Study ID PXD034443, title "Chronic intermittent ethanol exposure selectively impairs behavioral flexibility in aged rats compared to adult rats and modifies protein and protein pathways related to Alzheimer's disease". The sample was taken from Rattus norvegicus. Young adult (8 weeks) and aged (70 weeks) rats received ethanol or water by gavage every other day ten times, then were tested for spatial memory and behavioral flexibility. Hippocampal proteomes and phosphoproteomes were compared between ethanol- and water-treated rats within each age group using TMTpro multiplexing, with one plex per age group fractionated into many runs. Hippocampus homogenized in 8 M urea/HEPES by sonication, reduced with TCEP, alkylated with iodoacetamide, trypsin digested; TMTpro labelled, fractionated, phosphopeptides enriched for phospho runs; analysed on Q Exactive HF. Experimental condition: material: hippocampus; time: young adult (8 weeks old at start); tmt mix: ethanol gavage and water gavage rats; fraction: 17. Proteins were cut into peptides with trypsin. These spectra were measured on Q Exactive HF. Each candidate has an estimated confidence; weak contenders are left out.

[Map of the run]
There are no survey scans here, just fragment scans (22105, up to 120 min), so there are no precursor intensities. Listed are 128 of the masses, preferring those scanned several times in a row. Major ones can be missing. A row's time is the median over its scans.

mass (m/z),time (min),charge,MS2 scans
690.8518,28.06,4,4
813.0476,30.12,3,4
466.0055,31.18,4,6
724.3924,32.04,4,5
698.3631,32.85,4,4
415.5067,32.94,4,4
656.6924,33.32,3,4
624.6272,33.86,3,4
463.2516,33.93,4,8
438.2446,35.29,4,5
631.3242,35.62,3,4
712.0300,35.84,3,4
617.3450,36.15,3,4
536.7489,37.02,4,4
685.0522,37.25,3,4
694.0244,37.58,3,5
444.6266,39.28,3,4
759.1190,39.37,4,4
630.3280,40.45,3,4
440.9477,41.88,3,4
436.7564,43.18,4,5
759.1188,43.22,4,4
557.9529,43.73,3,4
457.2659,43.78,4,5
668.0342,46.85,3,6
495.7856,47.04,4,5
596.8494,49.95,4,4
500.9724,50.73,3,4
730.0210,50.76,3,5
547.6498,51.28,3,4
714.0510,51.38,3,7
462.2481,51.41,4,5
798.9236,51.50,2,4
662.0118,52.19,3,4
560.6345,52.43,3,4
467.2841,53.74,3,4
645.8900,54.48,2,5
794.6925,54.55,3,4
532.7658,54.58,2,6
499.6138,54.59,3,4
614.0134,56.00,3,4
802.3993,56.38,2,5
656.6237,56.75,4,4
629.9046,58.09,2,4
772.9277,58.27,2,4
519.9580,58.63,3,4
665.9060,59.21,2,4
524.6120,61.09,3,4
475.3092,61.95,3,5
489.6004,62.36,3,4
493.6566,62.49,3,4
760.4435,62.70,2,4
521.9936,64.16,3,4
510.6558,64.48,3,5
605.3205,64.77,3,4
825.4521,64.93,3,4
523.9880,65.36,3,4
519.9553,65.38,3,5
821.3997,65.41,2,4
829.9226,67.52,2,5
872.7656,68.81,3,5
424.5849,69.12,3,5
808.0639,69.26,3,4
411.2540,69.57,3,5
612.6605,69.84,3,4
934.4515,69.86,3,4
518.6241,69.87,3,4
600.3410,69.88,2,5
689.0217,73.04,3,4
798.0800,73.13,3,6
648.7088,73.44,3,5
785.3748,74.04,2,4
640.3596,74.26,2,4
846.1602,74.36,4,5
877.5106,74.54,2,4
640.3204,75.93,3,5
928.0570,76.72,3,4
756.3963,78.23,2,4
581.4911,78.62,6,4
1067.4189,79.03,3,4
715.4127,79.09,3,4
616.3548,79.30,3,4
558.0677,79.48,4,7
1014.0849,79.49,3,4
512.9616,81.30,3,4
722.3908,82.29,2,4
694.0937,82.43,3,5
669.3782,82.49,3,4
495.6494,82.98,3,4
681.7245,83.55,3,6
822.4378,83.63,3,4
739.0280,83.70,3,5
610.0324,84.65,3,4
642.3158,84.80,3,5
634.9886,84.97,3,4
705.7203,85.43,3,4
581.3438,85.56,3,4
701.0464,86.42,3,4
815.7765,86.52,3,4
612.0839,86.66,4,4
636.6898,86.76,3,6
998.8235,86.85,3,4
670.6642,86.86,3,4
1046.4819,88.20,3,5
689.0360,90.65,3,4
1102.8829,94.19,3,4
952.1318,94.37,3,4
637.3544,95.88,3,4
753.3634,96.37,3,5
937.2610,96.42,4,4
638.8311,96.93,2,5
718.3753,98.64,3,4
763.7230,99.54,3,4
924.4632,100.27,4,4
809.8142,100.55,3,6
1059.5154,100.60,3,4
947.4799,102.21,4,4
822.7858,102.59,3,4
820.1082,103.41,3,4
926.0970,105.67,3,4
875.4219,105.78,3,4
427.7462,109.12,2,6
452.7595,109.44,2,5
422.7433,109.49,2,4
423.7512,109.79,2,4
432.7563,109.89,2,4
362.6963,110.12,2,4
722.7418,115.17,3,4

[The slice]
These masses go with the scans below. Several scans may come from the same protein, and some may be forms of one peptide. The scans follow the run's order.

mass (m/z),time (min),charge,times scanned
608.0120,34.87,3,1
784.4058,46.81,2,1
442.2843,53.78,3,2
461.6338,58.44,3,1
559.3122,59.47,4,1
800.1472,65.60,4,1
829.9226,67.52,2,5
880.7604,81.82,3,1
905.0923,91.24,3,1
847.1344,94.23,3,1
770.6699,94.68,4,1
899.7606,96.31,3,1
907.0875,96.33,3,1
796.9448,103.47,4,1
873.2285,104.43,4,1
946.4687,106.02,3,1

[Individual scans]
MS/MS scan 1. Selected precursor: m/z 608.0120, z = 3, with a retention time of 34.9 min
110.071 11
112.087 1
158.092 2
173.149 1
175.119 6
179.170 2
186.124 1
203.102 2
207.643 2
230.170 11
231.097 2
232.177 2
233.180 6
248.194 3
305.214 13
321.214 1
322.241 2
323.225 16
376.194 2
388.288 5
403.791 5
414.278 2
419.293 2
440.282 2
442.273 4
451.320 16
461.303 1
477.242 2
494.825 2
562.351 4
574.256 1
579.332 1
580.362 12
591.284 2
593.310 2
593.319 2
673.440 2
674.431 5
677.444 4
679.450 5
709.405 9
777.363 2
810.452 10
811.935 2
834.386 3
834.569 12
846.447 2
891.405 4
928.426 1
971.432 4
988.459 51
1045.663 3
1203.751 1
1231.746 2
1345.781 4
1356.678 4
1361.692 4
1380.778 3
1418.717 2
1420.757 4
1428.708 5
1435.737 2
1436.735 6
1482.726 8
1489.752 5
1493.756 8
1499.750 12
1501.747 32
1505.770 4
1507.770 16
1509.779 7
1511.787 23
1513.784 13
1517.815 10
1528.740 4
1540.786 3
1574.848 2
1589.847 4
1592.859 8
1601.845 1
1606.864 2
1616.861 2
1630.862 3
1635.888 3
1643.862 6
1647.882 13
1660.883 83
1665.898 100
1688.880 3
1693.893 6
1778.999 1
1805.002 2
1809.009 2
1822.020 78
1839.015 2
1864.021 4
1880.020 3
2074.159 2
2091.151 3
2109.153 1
Call: [TMTpro]-PK[TMTpro]PGGWNTGGSR [99%]
Peak identities:
1822.02: precursor
988.46: y10
305.21: cleaved tag
834.57: b2
175.12: y1
891.41: y9
971.43: y10-NH3
1345.78: b7
1420.76: y11
834.39: y8
1045.66: b5
376.19: y4
477.24: y5
158.09: y1-NH3
591.28: y6
1231.75: b6
777.36: y7
494.83: b4^2+
112.09: R-NH3 immonium
574.26: y6-NH3
1203.75: a6

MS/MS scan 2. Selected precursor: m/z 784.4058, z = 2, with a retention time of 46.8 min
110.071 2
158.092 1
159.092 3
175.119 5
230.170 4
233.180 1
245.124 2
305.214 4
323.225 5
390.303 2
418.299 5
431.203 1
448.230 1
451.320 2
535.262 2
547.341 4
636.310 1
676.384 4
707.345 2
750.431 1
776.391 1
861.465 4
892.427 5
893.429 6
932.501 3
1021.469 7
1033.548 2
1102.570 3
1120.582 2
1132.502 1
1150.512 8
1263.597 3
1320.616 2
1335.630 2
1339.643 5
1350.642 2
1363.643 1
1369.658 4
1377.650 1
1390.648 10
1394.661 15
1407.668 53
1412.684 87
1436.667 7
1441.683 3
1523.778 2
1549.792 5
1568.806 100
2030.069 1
Call: [TMTpro]-LEEGQATSWSR [99%]
Peak identities:
1150.51: y10
1021.47: y9
418.30: b1
175.12: y1
892.43: y8
676.38: b3
861.47: b5
305.21: cleaved tag
547.34: b2
159.09: W immonium
932.50: b6
1102.57: b8-H2O
1033.55: b7
390.30: a1
1120.58: b8
535.26: y4
245.12: y2-NH3
707.35: y6
431.20: y3-NH3
636.31: y5
1132.50: y10-H2O
448.23: y3
158.09: y1-NH3

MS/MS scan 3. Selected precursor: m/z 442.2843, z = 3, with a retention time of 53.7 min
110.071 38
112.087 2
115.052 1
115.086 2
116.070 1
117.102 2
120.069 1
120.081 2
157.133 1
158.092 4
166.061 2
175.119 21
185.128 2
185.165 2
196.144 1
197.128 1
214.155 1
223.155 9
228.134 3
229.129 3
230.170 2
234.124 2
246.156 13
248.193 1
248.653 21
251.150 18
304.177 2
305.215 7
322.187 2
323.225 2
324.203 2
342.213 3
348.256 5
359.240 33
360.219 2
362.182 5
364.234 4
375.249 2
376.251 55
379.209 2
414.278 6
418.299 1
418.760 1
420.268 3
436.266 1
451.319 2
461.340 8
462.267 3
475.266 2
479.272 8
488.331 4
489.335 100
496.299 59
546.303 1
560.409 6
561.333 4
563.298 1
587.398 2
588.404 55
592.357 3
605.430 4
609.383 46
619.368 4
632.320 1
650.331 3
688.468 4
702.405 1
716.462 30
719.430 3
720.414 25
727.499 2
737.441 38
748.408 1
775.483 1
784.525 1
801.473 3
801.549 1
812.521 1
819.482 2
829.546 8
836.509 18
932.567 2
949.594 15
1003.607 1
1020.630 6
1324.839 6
Call: [TMTpro]-ALVQLHLAR [99%]
Peak identities:
489.34: b2
496.30: y4
588.40: b3
376.25: b1
609.38: y5
110.07: H immonium
737.44: y6
359.24: y3
716.46: b4
720.41: y6-NH3
248.65: y4^2+
175.12: y1
836.51: y7
251.15: internal LH
949.59: y8
246.16: y2
223.16: internal LH-CO
461.34: a2
479.27: y4-NH3
829.55: b5
305.22: cleaved tag
560.41: a3
1324.84: precursor
348.26: a1
688.47: a4
364.23: internal LHL
158.09: y1-NH3
229.13: y2-NH3
342.21: y3-NH3
228.13: internal VQ
592.36: y5-NH3
379.21: internal QLH
819.48: y7-NH3
185.13: internal LA
932.57: y8-NH3
322.19: internal HLA
112.09: R-NH3 immonium
157.13: internal LA-CO
801.55: a5
418.76: y7^2+
812.52: b5-NH3

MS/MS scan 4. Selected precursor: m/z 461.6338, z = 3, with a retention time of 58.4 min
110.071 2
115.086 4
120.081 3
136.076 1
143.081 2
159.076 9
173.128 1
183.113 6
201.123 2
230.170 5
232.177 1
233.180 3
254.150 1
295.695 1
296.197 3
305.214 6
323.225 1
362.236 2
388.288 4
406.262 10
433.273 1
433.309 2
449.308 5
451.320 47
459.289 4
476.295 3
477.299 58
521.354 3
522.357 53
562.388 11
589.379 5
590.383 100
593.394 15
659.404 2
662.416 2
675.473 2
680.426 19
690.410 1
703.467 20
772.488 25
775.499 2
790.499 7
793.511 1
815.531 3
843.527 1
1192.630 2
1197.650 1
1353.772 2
Call: [TMTpro]-TALLSAAK[TMTpro] [99%]
Peak identities:
590.38: b3
477.30: b2
522.36: y2
451.32: y1
772.49: b5-H2O
703.47: b4
680.43: y4
593.39: y3
562.39: a3
406.26: b1
159.08: internal SA
790.50: b5
183.11: internal LS-H2O
305.21: cleaved tag
449.31: a2
459.29: b2-H2O
115.09: internal AA-CO
675.47: a4
201.12: internal LS
143.08: internal AA
775.50: y5-H2O
662.42: y4-H2O
433.31: y1-H2O
173.13: internal LS-CO
793.51: y5
843.53: b6-H2O

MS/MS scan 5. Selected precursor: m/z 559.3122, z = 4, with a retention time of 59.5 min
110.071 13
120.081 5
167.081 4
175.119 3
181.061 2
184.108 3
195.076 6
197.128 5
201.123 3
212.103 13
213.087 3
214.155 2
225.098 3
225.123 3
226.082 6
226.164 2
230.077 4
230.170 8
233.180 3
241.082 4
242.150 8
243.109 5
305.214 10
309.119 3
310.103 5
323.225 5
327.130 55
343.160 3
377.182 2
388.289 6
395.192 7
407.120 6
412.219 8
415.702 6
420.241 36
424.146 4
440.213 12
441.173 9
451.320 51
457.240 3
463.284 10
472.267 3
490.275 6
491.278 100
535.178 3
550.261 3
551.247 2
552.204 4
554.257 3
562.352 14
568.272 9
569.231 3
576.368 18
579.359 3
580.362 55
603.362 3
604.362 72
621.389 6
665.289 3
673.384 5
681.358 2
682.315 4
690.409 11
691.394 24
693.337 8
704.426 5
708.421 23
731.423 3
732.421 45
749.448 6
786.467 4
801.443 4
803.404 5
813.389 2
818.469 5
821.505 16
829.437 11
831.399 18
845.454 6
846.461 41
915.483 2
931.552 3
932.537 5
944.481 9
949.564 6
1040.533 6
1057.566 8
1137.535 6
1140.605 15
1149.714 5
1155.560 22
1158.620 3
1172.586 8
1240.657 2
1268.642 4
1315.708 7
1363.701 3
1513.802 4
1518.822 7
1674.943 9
Call: [TMTpro]-DAIQNPNDIQLQEK[TMTpro] [99%]
Peak identities:
491.28: b2
604.36: b3
580.36: y2
327.13: internal PND
451.32: y1
732.42: b4
846.46: b5
420.24: b1
691.39: y3-NH3
708.42: y3
1155.56: b8-NH3
576.37: a3
821.51: y4
562.35: y2-H2O
212.10: internal NP
440.21: internal PNDI
829.44: b5-NH3
690.41: y3-H2O
463.28: a2
305.21: cleaved tag
441.17: internal NPND
568.27: internal PNDIQ
1057.57: b7
242.15: internal IQ
1172.59: b8
949.56: y5
1040.53: b7-NH3
704.43: a4
243.11: internal QN
818.47: a5
932.54: y5-NH3
1268.64: b9-NH3
230.08: internal ND
184.11: internal NP-CO
343.16: internal NDI
931.55: y5-H2O
681.36: internal PNDIQL
214.16: internal IQ-CO
226.16: y1^2+

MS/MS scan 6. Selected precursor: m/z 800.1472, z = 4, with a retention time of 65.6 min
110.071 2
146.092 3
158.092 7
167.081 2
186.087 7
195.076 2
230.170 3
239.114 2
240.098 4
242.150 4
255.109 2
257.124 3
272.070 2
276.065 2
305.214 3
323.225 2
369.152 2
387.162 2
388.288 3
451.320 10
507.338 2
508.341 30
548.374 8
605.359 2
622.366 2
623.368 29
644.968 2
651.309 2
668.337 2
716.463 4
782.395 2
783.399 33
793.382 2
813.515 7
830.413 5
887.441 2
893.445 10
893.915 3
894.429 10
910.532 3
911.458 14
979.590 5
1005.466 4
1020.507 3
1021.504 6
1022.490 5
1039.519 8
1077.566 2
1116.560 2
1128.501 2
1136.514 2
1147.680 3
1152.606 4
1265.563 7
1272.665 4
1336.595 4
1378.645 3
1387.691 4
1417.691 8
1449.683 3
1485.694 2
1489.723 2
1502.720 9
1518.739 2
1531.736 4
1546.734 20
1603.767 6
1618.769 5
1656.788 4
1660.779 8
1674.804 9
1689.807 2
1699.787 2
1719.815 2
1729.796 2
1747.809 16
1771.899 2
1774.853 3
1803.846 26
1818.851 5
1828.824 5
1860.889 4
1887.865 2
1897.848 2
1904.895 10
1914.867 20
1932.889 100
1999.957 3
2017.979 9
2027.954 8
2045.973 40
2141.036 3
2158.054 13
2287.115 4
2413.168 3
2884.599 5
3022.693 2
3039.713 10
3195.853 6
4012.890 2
Call: [TMTpro]-NASNPLAHYDDTAEEILQQC[Carbamidomethyl]DGK[TMTpro] [99%]
Peak identities:
1932.89: b15
2045.97: b16
783.40: y4
508.34: y2
623.37: y3
1803.85: b14
1914.87: b15-H2O
911.46: y5
451.32: y1
1904.90: a15
894.43: y5-NH3
893.45: y5-H2O
1502.72: b11
2017.98: a16
1674.80: b13
1039.52: y6
2027.95: b16-H2O
1021.50: y6-H2O
1603.77: b12
1022.49: y6-NH3
242.15: internal LQ
1656.79: b13-H2O
1387.69: b10
1152.61: y7
2287.12: b18
1272.67: b9
305.21: cleaved tag
2141.04: b17-H2O
893.92: b14-NH3^2+
257.12: internal QQ
605.36: y3-H2O
276.07: internal C[Carbamidomethyl]D
110.07: H immonium
793.38: b12-H2O^2+
1485.69: b11-NH3

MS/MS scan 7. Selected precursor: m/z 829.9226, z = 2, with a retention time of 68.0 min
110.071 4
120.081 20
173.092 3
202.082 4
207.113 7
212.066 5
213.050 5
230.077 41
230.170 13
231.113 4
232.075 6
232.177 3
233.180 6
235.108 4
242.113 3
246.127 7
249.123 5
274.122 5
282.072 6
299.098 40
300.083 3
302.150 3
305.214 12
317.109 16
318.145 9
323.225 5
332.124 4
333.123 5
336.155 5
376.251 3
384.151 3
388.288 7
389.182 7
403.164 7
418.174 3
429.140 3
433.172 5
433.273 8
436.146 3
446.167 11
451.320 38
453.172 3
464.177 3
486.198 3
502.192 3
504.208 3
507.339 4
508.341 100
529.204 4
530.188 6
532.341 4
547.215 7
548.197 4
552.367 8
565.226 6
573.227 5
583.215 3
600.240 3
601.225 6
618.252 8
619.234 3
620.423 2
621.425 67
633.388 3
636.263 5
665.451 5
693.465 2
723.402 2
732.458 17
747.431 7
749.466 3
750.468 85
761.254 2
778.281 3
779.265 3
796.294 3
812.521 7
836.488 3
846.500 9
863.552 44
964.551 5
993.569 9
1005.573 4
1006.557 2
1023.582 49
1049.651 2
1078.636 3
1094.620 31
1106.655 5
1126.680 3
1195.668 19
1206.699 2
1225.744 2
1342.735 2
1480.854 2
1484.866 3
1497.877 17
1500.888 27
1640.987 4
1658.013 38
Call: NDSFTAC[Carbamidomethyl]IELGK[TMTpro] [99%]
Peak identities:
508.34: y2
750.47: y4
621.43: y3
1023.58: y6
863.55: y5
230.08: b2
299.10: b3-H2O
451.32: y1
1094.62: y7
120.08: F immonium
1195.67: y8
732.46: y4-H2O
317.11: b3
305.21: cleaved tag
446.17: b4-H2O
318.15: internal SFT-H2O
618.25: b6-H2O
403.16: internal C[Carbamidomethyl]IE
547.22: b5-H2O
246.13: internal C[Carbamidomethyl]I-CO
207.11: internal SF-CO
565.23: b5
232.08: internal AC[Carbamidomethyl]
636.26: b6
274.12: internal C[Carbamidomethyl]I
333.12: internal TAC[Carbamidomethyl]
249.12: internal FT
212.07: b2-H2O
213.05: b2-NH3
336.16: internal SFT
235.11: internal SF
231.11: internal FT-H2O
548.20: b5-NH3
202.08: a2
1005.57: y6-H2O
173.09: internal TA
300.08: b3-NH3
796.29: b7
464.18: b4
619.23: b6-NH3
778.28: b7-H2O
779.27: b7-NH3
1342.74: y9
1006.56: y6-NH3

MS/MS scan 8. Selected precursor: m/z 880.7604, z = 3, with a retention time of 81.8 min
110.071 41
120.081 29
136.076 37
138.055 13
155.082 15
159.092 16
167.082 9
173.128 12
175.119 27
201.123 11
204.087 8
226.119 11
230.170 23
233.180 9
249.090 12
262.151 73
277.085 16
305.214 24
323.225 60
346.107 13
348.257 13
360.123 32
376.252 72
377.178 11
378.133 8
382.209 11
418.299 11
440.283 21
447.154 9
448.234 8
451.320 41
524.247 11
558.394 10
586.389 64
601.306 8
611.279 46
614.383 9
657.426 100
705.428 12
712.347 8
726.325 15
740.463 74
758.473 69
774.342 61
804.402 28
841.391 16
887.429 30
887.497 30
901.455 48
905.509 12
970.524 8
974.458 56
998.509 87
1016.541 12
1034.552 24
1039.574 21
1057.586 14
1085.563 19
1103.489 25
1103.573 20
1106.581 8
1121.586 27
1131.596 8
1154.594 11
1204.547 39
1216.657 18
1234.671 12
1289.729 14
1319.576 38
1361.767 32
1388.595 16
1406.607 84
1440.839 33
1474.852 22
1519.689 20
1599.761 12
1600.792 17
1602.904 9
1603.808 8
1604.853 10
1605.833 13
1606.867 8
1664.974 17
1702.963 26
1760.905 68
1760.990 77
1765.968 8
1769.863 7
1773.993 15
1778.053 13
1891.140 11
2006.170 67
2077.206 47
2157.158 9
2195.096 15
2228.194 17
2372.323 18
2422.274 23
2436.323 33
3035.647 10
Call: [TMTpro]-APLATM[Oxidation]ESLSDTESLYSFDSR [99%]
Peak identities:
657.43: b4
1406.61: y12
740.46: b5-H2O
262.15: y2
376.25: b1
758.47: b5
586.39: b3
774.34: y6
974.46: y8
611.28: y5
1204.55: y10
1319.58: y11
136.08: Y immonium
360.12: internal TM[Oxidation]E-H2O
887.50: b6-H2O
887.43: y7
120.08: F immonium
175.12: y1
1121.59: b8
305.21: cleaved tag
1034.55: b7
1103.57: b8-H2O
1519.69: y13
1216.66: b9-H2O
1388.60: y12-H2O
277.09: internal M[Oxidation]E
1057.59: b8-CH4SO
348.26: a1
249.09: internal TM[Oxidation]
173.13: internal SL-CO
1234.67: b9
905.51: b6
1016.54: b7-H2O
201.12: internal SL
524.25: y4
377.18: y3
558.39: a3
378.13: internal TM[Oxidation]E

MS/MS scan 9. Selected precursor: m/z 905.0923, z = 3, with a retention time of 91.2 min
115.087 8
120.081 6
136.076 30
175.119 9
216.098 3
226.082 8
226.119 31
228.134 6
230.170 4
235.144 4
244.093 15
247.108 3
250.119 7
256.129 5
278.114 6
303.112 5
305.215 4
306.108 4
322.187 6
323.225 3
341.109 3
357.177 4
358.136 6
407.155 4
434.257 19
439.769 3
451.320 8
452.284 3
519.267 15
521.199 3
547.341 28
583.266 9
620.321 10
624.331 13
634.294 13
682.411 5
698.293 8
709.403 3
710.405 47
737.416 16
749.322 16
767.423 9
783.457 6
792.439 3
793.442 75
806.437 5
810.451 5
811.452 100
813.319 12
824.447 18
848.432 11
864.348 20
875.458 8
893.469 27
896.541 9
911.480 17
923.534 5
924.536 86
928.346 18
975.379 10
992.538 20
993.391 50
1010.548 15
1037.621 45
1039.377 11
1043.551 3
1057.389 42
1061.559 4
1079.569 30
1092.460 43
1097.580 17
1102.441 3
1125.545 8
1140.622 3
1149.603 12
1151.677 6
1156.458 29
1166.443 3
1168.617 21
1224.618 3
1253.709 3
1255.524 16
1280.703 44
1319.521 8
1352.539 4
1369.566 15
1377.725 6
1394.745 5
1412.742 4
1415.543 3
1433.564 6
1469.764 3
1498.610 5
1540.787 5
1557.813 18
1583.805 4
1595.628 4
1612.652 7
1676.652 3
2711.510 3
Call: [TMTpro]-ELYTLLNENYVEDDDNM[Oxidation]FR [99%]
Peak identities:
811.45: b4
924.54: b5
793.44: b4-H2O
993.39: y8-CH4SO
710.41: b3
1037.62: b6
1280.70: b8
1092.46: y9-CH4SO
1057.39: y8
136.08: Y immonium
1156.46: y9
547.34: b2
864.35: y7-CH4SO
434.26: b1
928.35: y7
1557.81: b10
1255.52: y10-CH4SO
749.32: y6-CH4SO
244.09: internal NE
519.27: y4-CH4SO
1369.57: y11-CH4SO
634.29: y5-CH4SO
813.32: y6
1039.38: y8-H2O
896.54: a5
175.12: y1
583.27: y4
698.29: y5
1319.52: y10
226.08: internal NE-H2O
250.12: internal NY-CO
1612.65: y13-CH4SO
228.13: internal LN
358.14: internal NEN
120.08: F immonium
1433.56: y11
783.46: a4
1377.73: b9-NH3
278.11: internal NY
322.19: y2
682.41: a3
1394.75: b9
1540.79: b10-NH3
1498.61: y12-CH4SO
407.16: internal ENY
305.22: cleaved tag
357.18: internal LNE
216.10: internal NE-CO
521.20: internal NENY
1415.54: y11-H2O
1676.65: y13

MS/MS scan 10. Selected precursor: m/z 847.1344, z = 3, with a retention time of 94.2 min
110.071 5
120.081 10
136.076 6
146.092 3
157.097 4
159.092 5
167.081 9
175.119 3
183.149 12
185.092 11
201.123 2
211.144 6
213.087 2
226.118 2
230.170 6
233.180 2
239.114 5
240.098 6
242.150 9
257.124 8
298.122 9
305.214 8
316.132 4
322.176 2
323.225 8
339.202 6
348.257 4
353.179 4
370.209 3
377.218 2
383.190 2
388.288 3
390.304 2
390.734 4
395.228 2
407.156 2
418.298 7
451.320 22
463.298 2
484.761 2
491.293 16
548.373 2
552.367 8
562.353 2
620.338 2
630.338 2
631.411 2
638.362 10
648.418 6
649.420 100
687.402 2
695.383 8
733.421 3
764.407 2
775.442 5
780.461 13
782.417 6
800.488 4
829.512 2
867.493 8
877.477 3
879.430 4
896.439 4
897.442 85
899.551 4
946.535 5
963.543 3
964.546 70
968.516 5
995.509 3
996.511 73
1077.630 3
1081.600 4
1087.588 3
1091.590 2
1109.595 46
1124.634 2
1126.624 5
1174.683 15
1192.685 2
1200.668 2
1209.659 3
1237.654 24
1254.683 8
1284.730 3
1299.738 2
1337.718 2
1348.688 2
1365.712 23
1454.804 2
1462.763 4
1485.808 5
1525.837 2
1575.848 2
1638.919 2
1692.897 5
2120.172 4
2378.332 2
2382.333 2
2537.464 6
Call: [TMTpro]-WFGSDVLQQPLPSMPTK[TMTpro] [99%]
Peak identities:
649.42: y3
897.44: b5
996.51: b6
964.55: y6
1109.60: b7
1237.65: b8
1365.71: b9
451.32: y1
491.29: b1
1174.68: y8
780.46: y4
183.15: internal PL-CO
185.09: internal PS
638.36: b2
120.08: F immonium
167.08: internal PS-H2O
298.12: internal PSM-H2O
242.15: internal LQ
867.49: y5
305.21: cleaved tag
552.37: y2
695.38: b3
257.12: internal QQ
211.14: internal PL
782.42: b4
339.20: internal QPL
968.52: a6
946.54: y6-H2O
159.09: W immonium
1081.60: a7
879.43: b5-H2O
157.10: internal PS-CO
316.13: internal PSM
1462.76: b10
390.73: y4^2+
1077.63: y7
370.21: internal LQQ
1209.66: a8
1284.73: y9-H2O
407.16: internal FGSD
1575.85: b11
764.41: b4-H2O
226.12: internal QP
463.30: a1
1337.72: a9
631.41: y3-H2O
395.23: internal PLPS
1348.69: b9-NH3
1091.59: b7-H2O

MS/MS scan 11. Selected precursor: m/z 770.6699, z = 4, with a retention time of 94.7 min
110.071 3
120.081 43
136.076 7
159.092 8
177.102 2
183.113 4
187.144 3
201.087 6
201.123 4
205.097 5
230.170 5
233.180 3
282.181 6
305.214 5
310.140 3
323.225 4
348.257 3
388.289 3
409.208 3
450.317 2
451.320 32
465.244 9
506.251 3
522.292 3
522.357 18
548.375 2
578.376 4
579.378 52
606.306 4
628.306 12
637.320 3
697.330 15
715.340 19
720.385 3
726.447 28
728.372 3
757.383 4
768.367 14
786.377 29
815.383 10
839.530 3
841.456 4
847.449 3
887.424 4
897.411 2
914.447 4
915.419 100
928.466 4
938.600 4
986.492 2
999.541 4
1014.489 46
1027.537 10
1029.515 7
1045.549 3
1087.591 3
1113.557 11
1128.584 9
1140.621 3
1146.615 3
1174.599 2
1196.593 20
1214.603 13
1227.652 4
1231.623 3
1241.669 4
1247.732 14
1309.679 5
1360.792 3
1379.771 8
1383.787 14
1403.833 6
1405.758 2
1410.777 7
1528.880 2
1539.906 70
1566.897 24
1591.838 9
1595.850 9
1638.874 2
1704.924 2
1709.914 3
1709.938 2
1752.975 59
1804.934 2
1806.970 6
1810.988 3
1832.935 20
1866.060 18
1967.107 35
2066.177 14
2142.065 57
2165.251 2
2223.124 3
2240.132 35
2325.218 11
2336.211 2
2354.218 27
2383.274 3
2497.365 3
Call: [TMTpro]-C[Carbamidomethyl]YSAEVVTLWYRPPDVLFGAK[TMTpro] [99%]
Peak identities:
915.42: b5
1752.98: y12
2142.07: b15
579.38: y3
1014.49: b6
120.08: F immonium
1967.11: y14
451.32: y1
786.38: b4
726.45: y4
2354.22: b17
1566.90: y11
1832.94: b12
1196.59: b8-H2O
715.34: b3
1866.06: y13
522.36: y2
697.33: b3-H2O
1247.73: y9
2066.18: y15
768.37: b4-H2O
1214.60: b8
628.31: b2
1113.56: b7
465.24: b1
159.09: W immonium
136.08: Y immonium
201.09: internal AE
1403.83: y10
1309.68: b9-H2O
205.10: internal FG
305.21: cleaved tag
938.60: y6
183.11: internal VT-H2O
201.12: internal VT
887.42: a5
839.53: y5
409.21: internal PPDV
506.25: internal WYR
2223.12: b16-H2O
310.14: internal PPD
522.29: internal PPDVL
2336.21: b17-H2O
1804.93: a12
897.41: b5-H2O
177.10: internal FG-CO
2165.25: y16
986.49: a6

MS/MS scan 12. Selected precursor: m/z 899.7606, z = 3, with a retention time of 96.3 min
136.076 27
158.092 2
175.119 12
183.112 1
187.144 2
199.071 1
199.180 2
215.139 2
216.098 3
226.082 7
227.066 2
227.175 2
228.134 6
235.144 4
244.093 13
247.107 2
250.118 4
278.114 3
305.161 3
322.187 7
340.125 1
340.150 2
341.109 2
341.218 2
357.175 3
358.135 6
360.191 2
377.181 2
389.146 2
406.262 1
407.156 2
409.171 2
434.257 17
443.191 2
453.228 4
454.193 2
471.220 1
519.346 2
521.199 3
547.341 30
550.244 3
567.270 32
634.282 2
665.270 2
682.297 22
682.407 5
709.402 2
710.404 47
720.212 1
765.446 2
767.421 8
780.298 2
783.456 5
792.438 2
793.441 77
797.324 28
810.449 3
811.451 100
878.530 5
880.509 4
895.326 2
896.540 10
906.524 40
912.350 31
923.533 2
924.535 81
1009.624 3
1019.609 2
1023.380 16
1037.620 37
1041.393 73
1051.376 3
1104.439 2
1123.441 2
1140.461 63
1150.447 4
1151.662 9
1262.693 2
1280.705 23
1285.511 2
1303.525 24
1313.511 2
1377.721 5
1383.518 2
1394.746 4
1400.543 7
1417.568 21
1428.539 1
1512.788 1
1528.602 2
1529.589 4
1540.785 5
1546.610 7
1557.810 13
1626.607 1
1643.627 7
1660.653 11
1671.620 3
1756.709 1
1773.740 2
Compared with scan 9, the neutral mass is about 16.00 Da lighter. The peaks in common include scan 9's b4, b5, b6, b8, b9, b10, y1 and y2. Moved by the same mass: that scan's y4 to 567.27, y5 to 682.30, y6 to 797.32, y7 to 912.35, y8 to 1041.39.
Call: [TMTpro]-ELYTLLNENYVEDDDNMFR [99%]
Peak identities:
811.45: b4
924.54: b5
793.44: b4-H2O
1041.39: y8
1140.46: y9
710.40: b3
906.52: b5-H2O
1037.62: b6
567.27: y4
912.35: y7
547.34: b2
797.32: y6
136.08: Y immonium
1303.53: y10
1280.71: b8
682.30: y5
1417.57: y11
434.26: b1
1023.38: y8-H2O
244.09: internal NE
1557.81: b10
175.12: y1
1660.65: y13
896.54: a5
1151.66: b7
1546.61: y12
226.08: internal NE-H2O
322.19: y2
1400.54: y11-NH3
1643.63: y13-NH3
358.14: internal NEN
228.13: internal LN
682.41: a3
783.46: a4
1540.79: b10-NH3
1377.72: b9-NH3
250.12: internal NY-CO
1529.59: y12-NH3
1394.75: b9
453.23: y3
216.10: internal NE-CO
278.11: internal NY
357.18: internal LNE
550.24: y4-NH3
521.20: y8^2+
1009.62: a6
305.16: y2-NH3
895.33: y7-NH3
1123.44: y9-NH3
519.35: a2
1262.69: b8-H2O
187.14: internal TL-CO
199.18: internal LL-CO
1773.74: y14
1285.51: y10-H2O
407.16: internal ENY
389.15: internal ENY-H2O
377.18: internal NYV
780.30: y6-NH3
1019.61: b6-H2O
341.22: internal LLN
1528.60: y12-H2O
227.18: internal LL
158.09: y1-NH3
215.14: internal TL
665.27: y5-NH3
406.26: a1
1756.71: y14-NH3
471.22: internal LNEN
340.13: internal NEN-H2O

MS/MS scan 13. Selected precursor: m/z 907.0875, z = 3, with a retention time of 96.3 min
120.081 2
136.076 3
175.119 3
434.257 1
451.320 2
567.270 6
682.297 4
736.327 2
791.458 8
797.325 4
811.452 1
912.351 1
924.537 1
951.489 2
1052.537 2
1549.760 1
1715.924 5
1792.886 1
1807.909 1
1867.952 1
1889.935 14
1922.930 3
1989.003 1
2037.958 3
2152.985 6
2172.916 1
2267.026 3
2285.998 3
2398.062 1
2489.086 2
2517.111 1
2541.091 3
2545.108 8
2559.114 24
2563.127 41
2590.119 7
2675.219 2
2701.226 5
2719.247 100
Compared with scan 12, this peptide measures about 21.98 Da heavier. The peaks in common include scan 12's b1, b4, b5, y1, y4, y5, y6 and y7.
Call: [TMTpro]-ELYTLLNENYVEDDDNMFR with a sodium ion in place of a proton (+21.982 Da); the site is not settled [90%]
Peak identities:
2719.25: precursor
567.27: y4
2152.99: b15
797.33: y6
682.30: y5
2286.00: y18
136.08: Y immonium
1922.93: b13
175.12: y1
2037.96: b14
2267.03: b16
120.08: F immonium
811.45: b4
912.35: y7
2398.06: b17
1807.91: b12
924.54: b5
434.26: b1
2172.92: y17

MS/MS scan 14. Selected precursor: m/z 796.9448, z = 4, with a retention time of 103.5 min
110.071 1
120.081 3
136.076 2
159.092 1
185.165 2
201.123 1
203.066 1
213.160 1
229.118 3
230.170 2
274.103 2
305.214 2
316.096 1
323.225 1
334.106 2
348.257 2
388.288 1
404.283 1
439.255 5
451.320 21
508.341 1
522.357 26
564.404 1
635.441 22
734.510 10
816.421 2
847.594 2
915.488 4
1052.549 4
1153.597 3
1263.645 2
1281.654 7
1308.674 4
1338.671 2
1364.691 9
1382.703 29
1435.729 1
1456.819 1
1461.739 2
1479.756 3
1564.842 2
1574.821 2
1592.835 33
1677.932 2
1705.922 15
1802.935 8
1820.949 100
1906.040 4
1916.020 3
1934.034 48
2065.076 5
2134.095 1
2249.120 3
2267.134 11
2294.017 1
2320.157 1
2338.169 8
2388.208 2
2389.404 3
Call: [TMTpro]-SFYNVHTQTPLLDLMSDALVLAK[TMTpro] [99%]
Peak identities:
1820.95: b13
1934.03: b14
1592.84: b11
1382.70: b9
522.36: y2
635.44: y3
451.32: y1
1705.92: b12
2267.13: b17
734.51: y4
1364.69: b9-H2O
1802.94: b13-H2O
2338.17: b18
1281.65: b8
2065.08: b15
439.26: internal PLLD
1052.55: b6
1906.04: a14
915.49: b5
1153.60: b7
120.08: F immonium
2249.12: b17-H2O
1916.02: b14-H2O
229.12: internal LD
1479.76: b10
1564.84: a11
1263.65: b8-H2O
136.08: Y immonium
1677.93: a12
305.21: cleaved tag
816.42: b4
1574.82: b11-H2O
334.11: internal MSD
847.59: y5
185.17: internal LV-CO
274.10: internal SDA
1461.74: b10-H2O
201.12: internal LD-CO
110.07: H immonium
2320.16: b18-H2O
316.10: internal MSD-H2O
2134.10: b16-H2O
213.16: internal LV
203.07: internal SD

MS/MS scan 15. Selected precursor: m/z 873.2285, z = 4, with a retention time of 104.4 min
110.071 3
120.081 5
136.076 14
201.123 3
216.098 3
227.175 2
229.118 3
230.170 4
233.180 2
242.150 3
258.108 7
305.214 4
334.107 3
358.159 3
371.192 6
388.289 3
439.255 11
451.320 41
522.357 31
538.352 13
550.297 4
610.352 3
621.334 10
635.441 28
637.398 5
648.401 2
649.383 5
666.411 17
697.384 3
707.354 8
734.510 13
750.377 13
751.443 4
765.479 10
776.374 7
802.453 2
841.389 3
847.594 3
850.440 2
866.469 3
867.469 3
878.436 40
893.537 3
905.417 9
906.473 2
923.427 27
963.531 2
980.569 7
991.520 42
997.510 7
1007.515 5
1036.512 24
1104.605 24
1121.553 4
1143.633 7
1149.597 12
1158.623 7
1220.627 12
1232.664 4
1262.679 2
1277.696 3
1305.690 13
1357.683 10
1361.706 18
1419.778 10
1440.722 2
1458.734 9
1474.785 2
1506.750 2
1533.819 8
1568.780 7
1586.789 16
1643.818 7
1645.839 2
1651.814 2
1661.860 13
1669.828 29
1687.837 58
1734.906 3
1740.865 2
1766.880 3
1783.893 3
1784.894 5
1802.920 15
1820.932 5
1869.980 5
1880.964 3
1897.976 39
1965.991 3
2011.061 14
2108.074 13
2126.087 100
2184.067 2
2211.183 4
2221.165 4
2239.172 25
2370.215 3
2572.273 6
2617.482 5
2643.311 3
Relative to scan 14, the neutral mass is about 305.13 Da heavier. The peaks in common include that scan's y1, y2, y3, y4 and y5. Shifted by that mass: that scan's b4 to 1121.55 (b7 here), b5 to 1220.63 (b8 here), b6 to 1357.68 (b9 here), b7 to 1458.73 (b10 here), b8 to 1586.79 (b11 here).
Call: [TMTpro]-AAYSFYNVHTQTPLLDLMSDALVLAK[TMTpro] [99%]
Peak identities:
2126.09: b16
1687.84: b12
451.32: y1
1897.98: b14
522.36: y2
1669.83: b12-H2O
635.44: y3
2239.17: b17
1586.79: b11
2011.06: b15
136.08: Y immonium
734.51: y4
2108.07: b16-H2O
1220.63: b8
439.26: internal PLLD
1357.68: b9
1458.73: b10
1568.78: b11-H2O
2572.27: b20
1007.52: b6
120.08: F immonium
1869.98: a14
1784.89: b13
1121.55: b7
305.21: cleaved tag
2211.18: a17
2221.17: b17-H2O
229.12: internal LD
697.38: b4
847.59: y5
201.12: internal LD-CO
1880.96: b14-NH3
1766.88: b13-H2O
110.07: H immonium
334.11: internal MSD
2643.31: b21
610.35: b3
2370.22: b18
1440.72: b10-H2O
227.18: internal LL

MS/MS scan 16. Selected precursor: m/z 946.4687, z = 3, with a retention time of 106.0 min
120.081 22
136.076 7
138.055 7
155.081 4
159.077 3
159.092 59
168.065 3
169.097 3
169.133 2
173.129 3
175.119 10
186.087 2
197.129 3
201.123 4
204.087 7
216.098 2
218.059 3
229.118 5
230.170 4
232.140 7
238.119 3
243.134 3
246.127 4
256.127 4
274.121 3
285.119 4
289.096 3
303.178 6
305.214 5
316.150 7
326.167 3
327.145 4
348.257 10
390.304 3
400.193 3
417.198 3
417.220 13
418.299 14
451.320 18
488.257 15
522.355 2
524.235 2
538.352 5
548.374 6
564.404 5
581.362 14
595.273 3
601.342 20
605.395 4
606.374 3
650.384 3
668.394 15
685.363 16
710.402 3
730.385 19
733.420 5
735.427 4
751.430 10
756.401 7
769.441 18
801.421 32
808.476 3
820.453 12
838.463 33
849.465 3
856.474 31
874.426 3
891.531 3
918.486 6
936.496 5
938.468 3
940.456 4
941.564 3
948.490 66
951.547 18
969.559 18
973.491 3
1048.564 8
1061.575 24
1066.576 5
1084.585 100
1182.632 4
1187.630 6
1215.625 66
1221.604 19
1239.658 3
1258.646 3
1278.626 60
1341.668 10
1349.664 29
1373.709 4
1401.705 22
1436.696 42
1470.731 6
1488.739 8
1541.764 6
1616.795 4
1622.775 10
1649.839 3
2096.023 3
Call: [TMTpro]-LYSTSIDMWSAGC[Carbamidomethyl]IFAELANAGR [99%]
Peak identities:
1084.59: b7
1215.63: b8
948.49: y9
1278.63: y12
159.09: W immonium
1436.70: y14
838.46: b5-H2O
801.42: y8
856.47: b5
1349.66: y13
1061.58: y10
120.08: F immonium
1401.71: b9
601.34: y6
1221.60: y11
730.39: y7
951.55: b6-H2O
769.44: b4
969.56: b6
488.26: y5
668.39: b3
418.30: b1
581.36: b2
417.22: y4
751.43: b4-H2O
175.12: y1
1622.78: y15
1488.74: b10
136.08: Y immonium
316.15: internal SID
232.14: y2
303.18: y3
1187.63: a8
1541.76: b11-H2O
1470.73: b10-H2O
1066.58: b7-H2O
305.21: cleaved tag
229.12: internal ID
201.12: internal SI
1616.80: b12
1373.71: a9
218.06: internal GC[Carbamidomethyl]
417.20: internal TSID
159.08: internal SA
274.12: internal WS
173.13: internal SI-CO
650.38: b3-H2O
400.19: y4-NH3
289.10: internal AGC[Carbamidomethyl]
941.56: a6
390.30: a1
243.13: internal EL
216.10: internal SAG
186.09: internal AN

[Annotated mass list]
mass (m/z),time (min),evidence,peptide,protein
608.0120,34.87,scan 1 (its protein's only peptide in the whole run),[TMTpro]-PK[TMTpro]PGGWNTGGSR,Prnp (rests on one peptide)
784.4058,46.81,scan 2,[TMTpro]-LEEGQATSWSR,Dagla
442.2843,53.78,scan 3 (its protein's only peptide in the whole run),[TMTpro]-ALVQLHLAR,Fbxl15 (rests on one peptide)
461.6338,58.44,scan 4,[TMTpro]-TALLSAAK[TMTpro],Dagla
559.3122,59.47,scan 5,[TMTpro]-DAIQNPNDIQLQEK[TMTpro],Cyria
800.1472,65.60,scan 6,[TMTpro]-NASNPLAHYDDTAEEILQQC[Carbamidomethyl]DGK[TMTpro],Cbs
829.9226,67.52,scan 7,NDSFTAC[Carbamidomethyl]IELGK[TMTpro],Sptbn1
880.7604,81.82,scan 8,[TMTpro]-APLATM[Oxidation]ESLSDTESLYSFDSR,Dagla
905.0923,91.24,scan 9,[TMTpro]-ELYTLLNENYVEDDDNM[Oxidation]FR,Nmt1
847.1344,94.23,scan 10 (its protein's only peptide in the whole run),[TMTpro]-WFGSDVLQQPLPSMPTK[TMTpro],Eif4enif1 (rests on one peptide)
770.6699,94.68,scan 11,[TMTpro]-C[Carbamidomethyl]YSAEVVTLWYRPPDVLFGAK[TMTpro],Cdk5
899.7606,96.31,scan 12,[TMTpro]-ELYTLLNENYVEDDDNMFR,Nmt1
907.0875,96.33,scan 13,[TMTpro]-ELYTLLNENYVEDDDNMFR + a sodium ion in place of a proton (+21.982 Da) (site open),Nmt1
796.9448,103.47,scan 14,[TMTpro]-SFYNVHTQTPLLDLMSDALVLAK[TMTpro],Nmt1
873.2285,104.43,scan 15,[TMTpro]-AAYSFYNVHTQTPLLDLMSDALVLAK[TMTpro],Nmt1
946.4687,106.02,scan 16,[TMTpro]-LYSTSIDMWSAGC[Carbamidomethyl]IFAELANAGR,Cdk5

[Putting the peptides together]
- Scans 2, 4 and 8: 3 peptides of Diacylglycerol lipase-alpha (Dagla, Q5YLM1). These scans cover residues 186-196, 672-679 and 777-797 of its 1044 residues.
- Scans 9, 12, 13, 14 and 15: 3 peptides of Glycylpeptide N-tetradecanoyltransferase 1 (Nmt1, Q8K1Q0). These scans cover residues 171-189 and 418-443 of its 496 residues.
- Scans 11 and 16: 2 peptides of Cyclin-dependent kinase 5 (Cdk5, Q03114). These scans cover residues 157-200 of its 292 residues.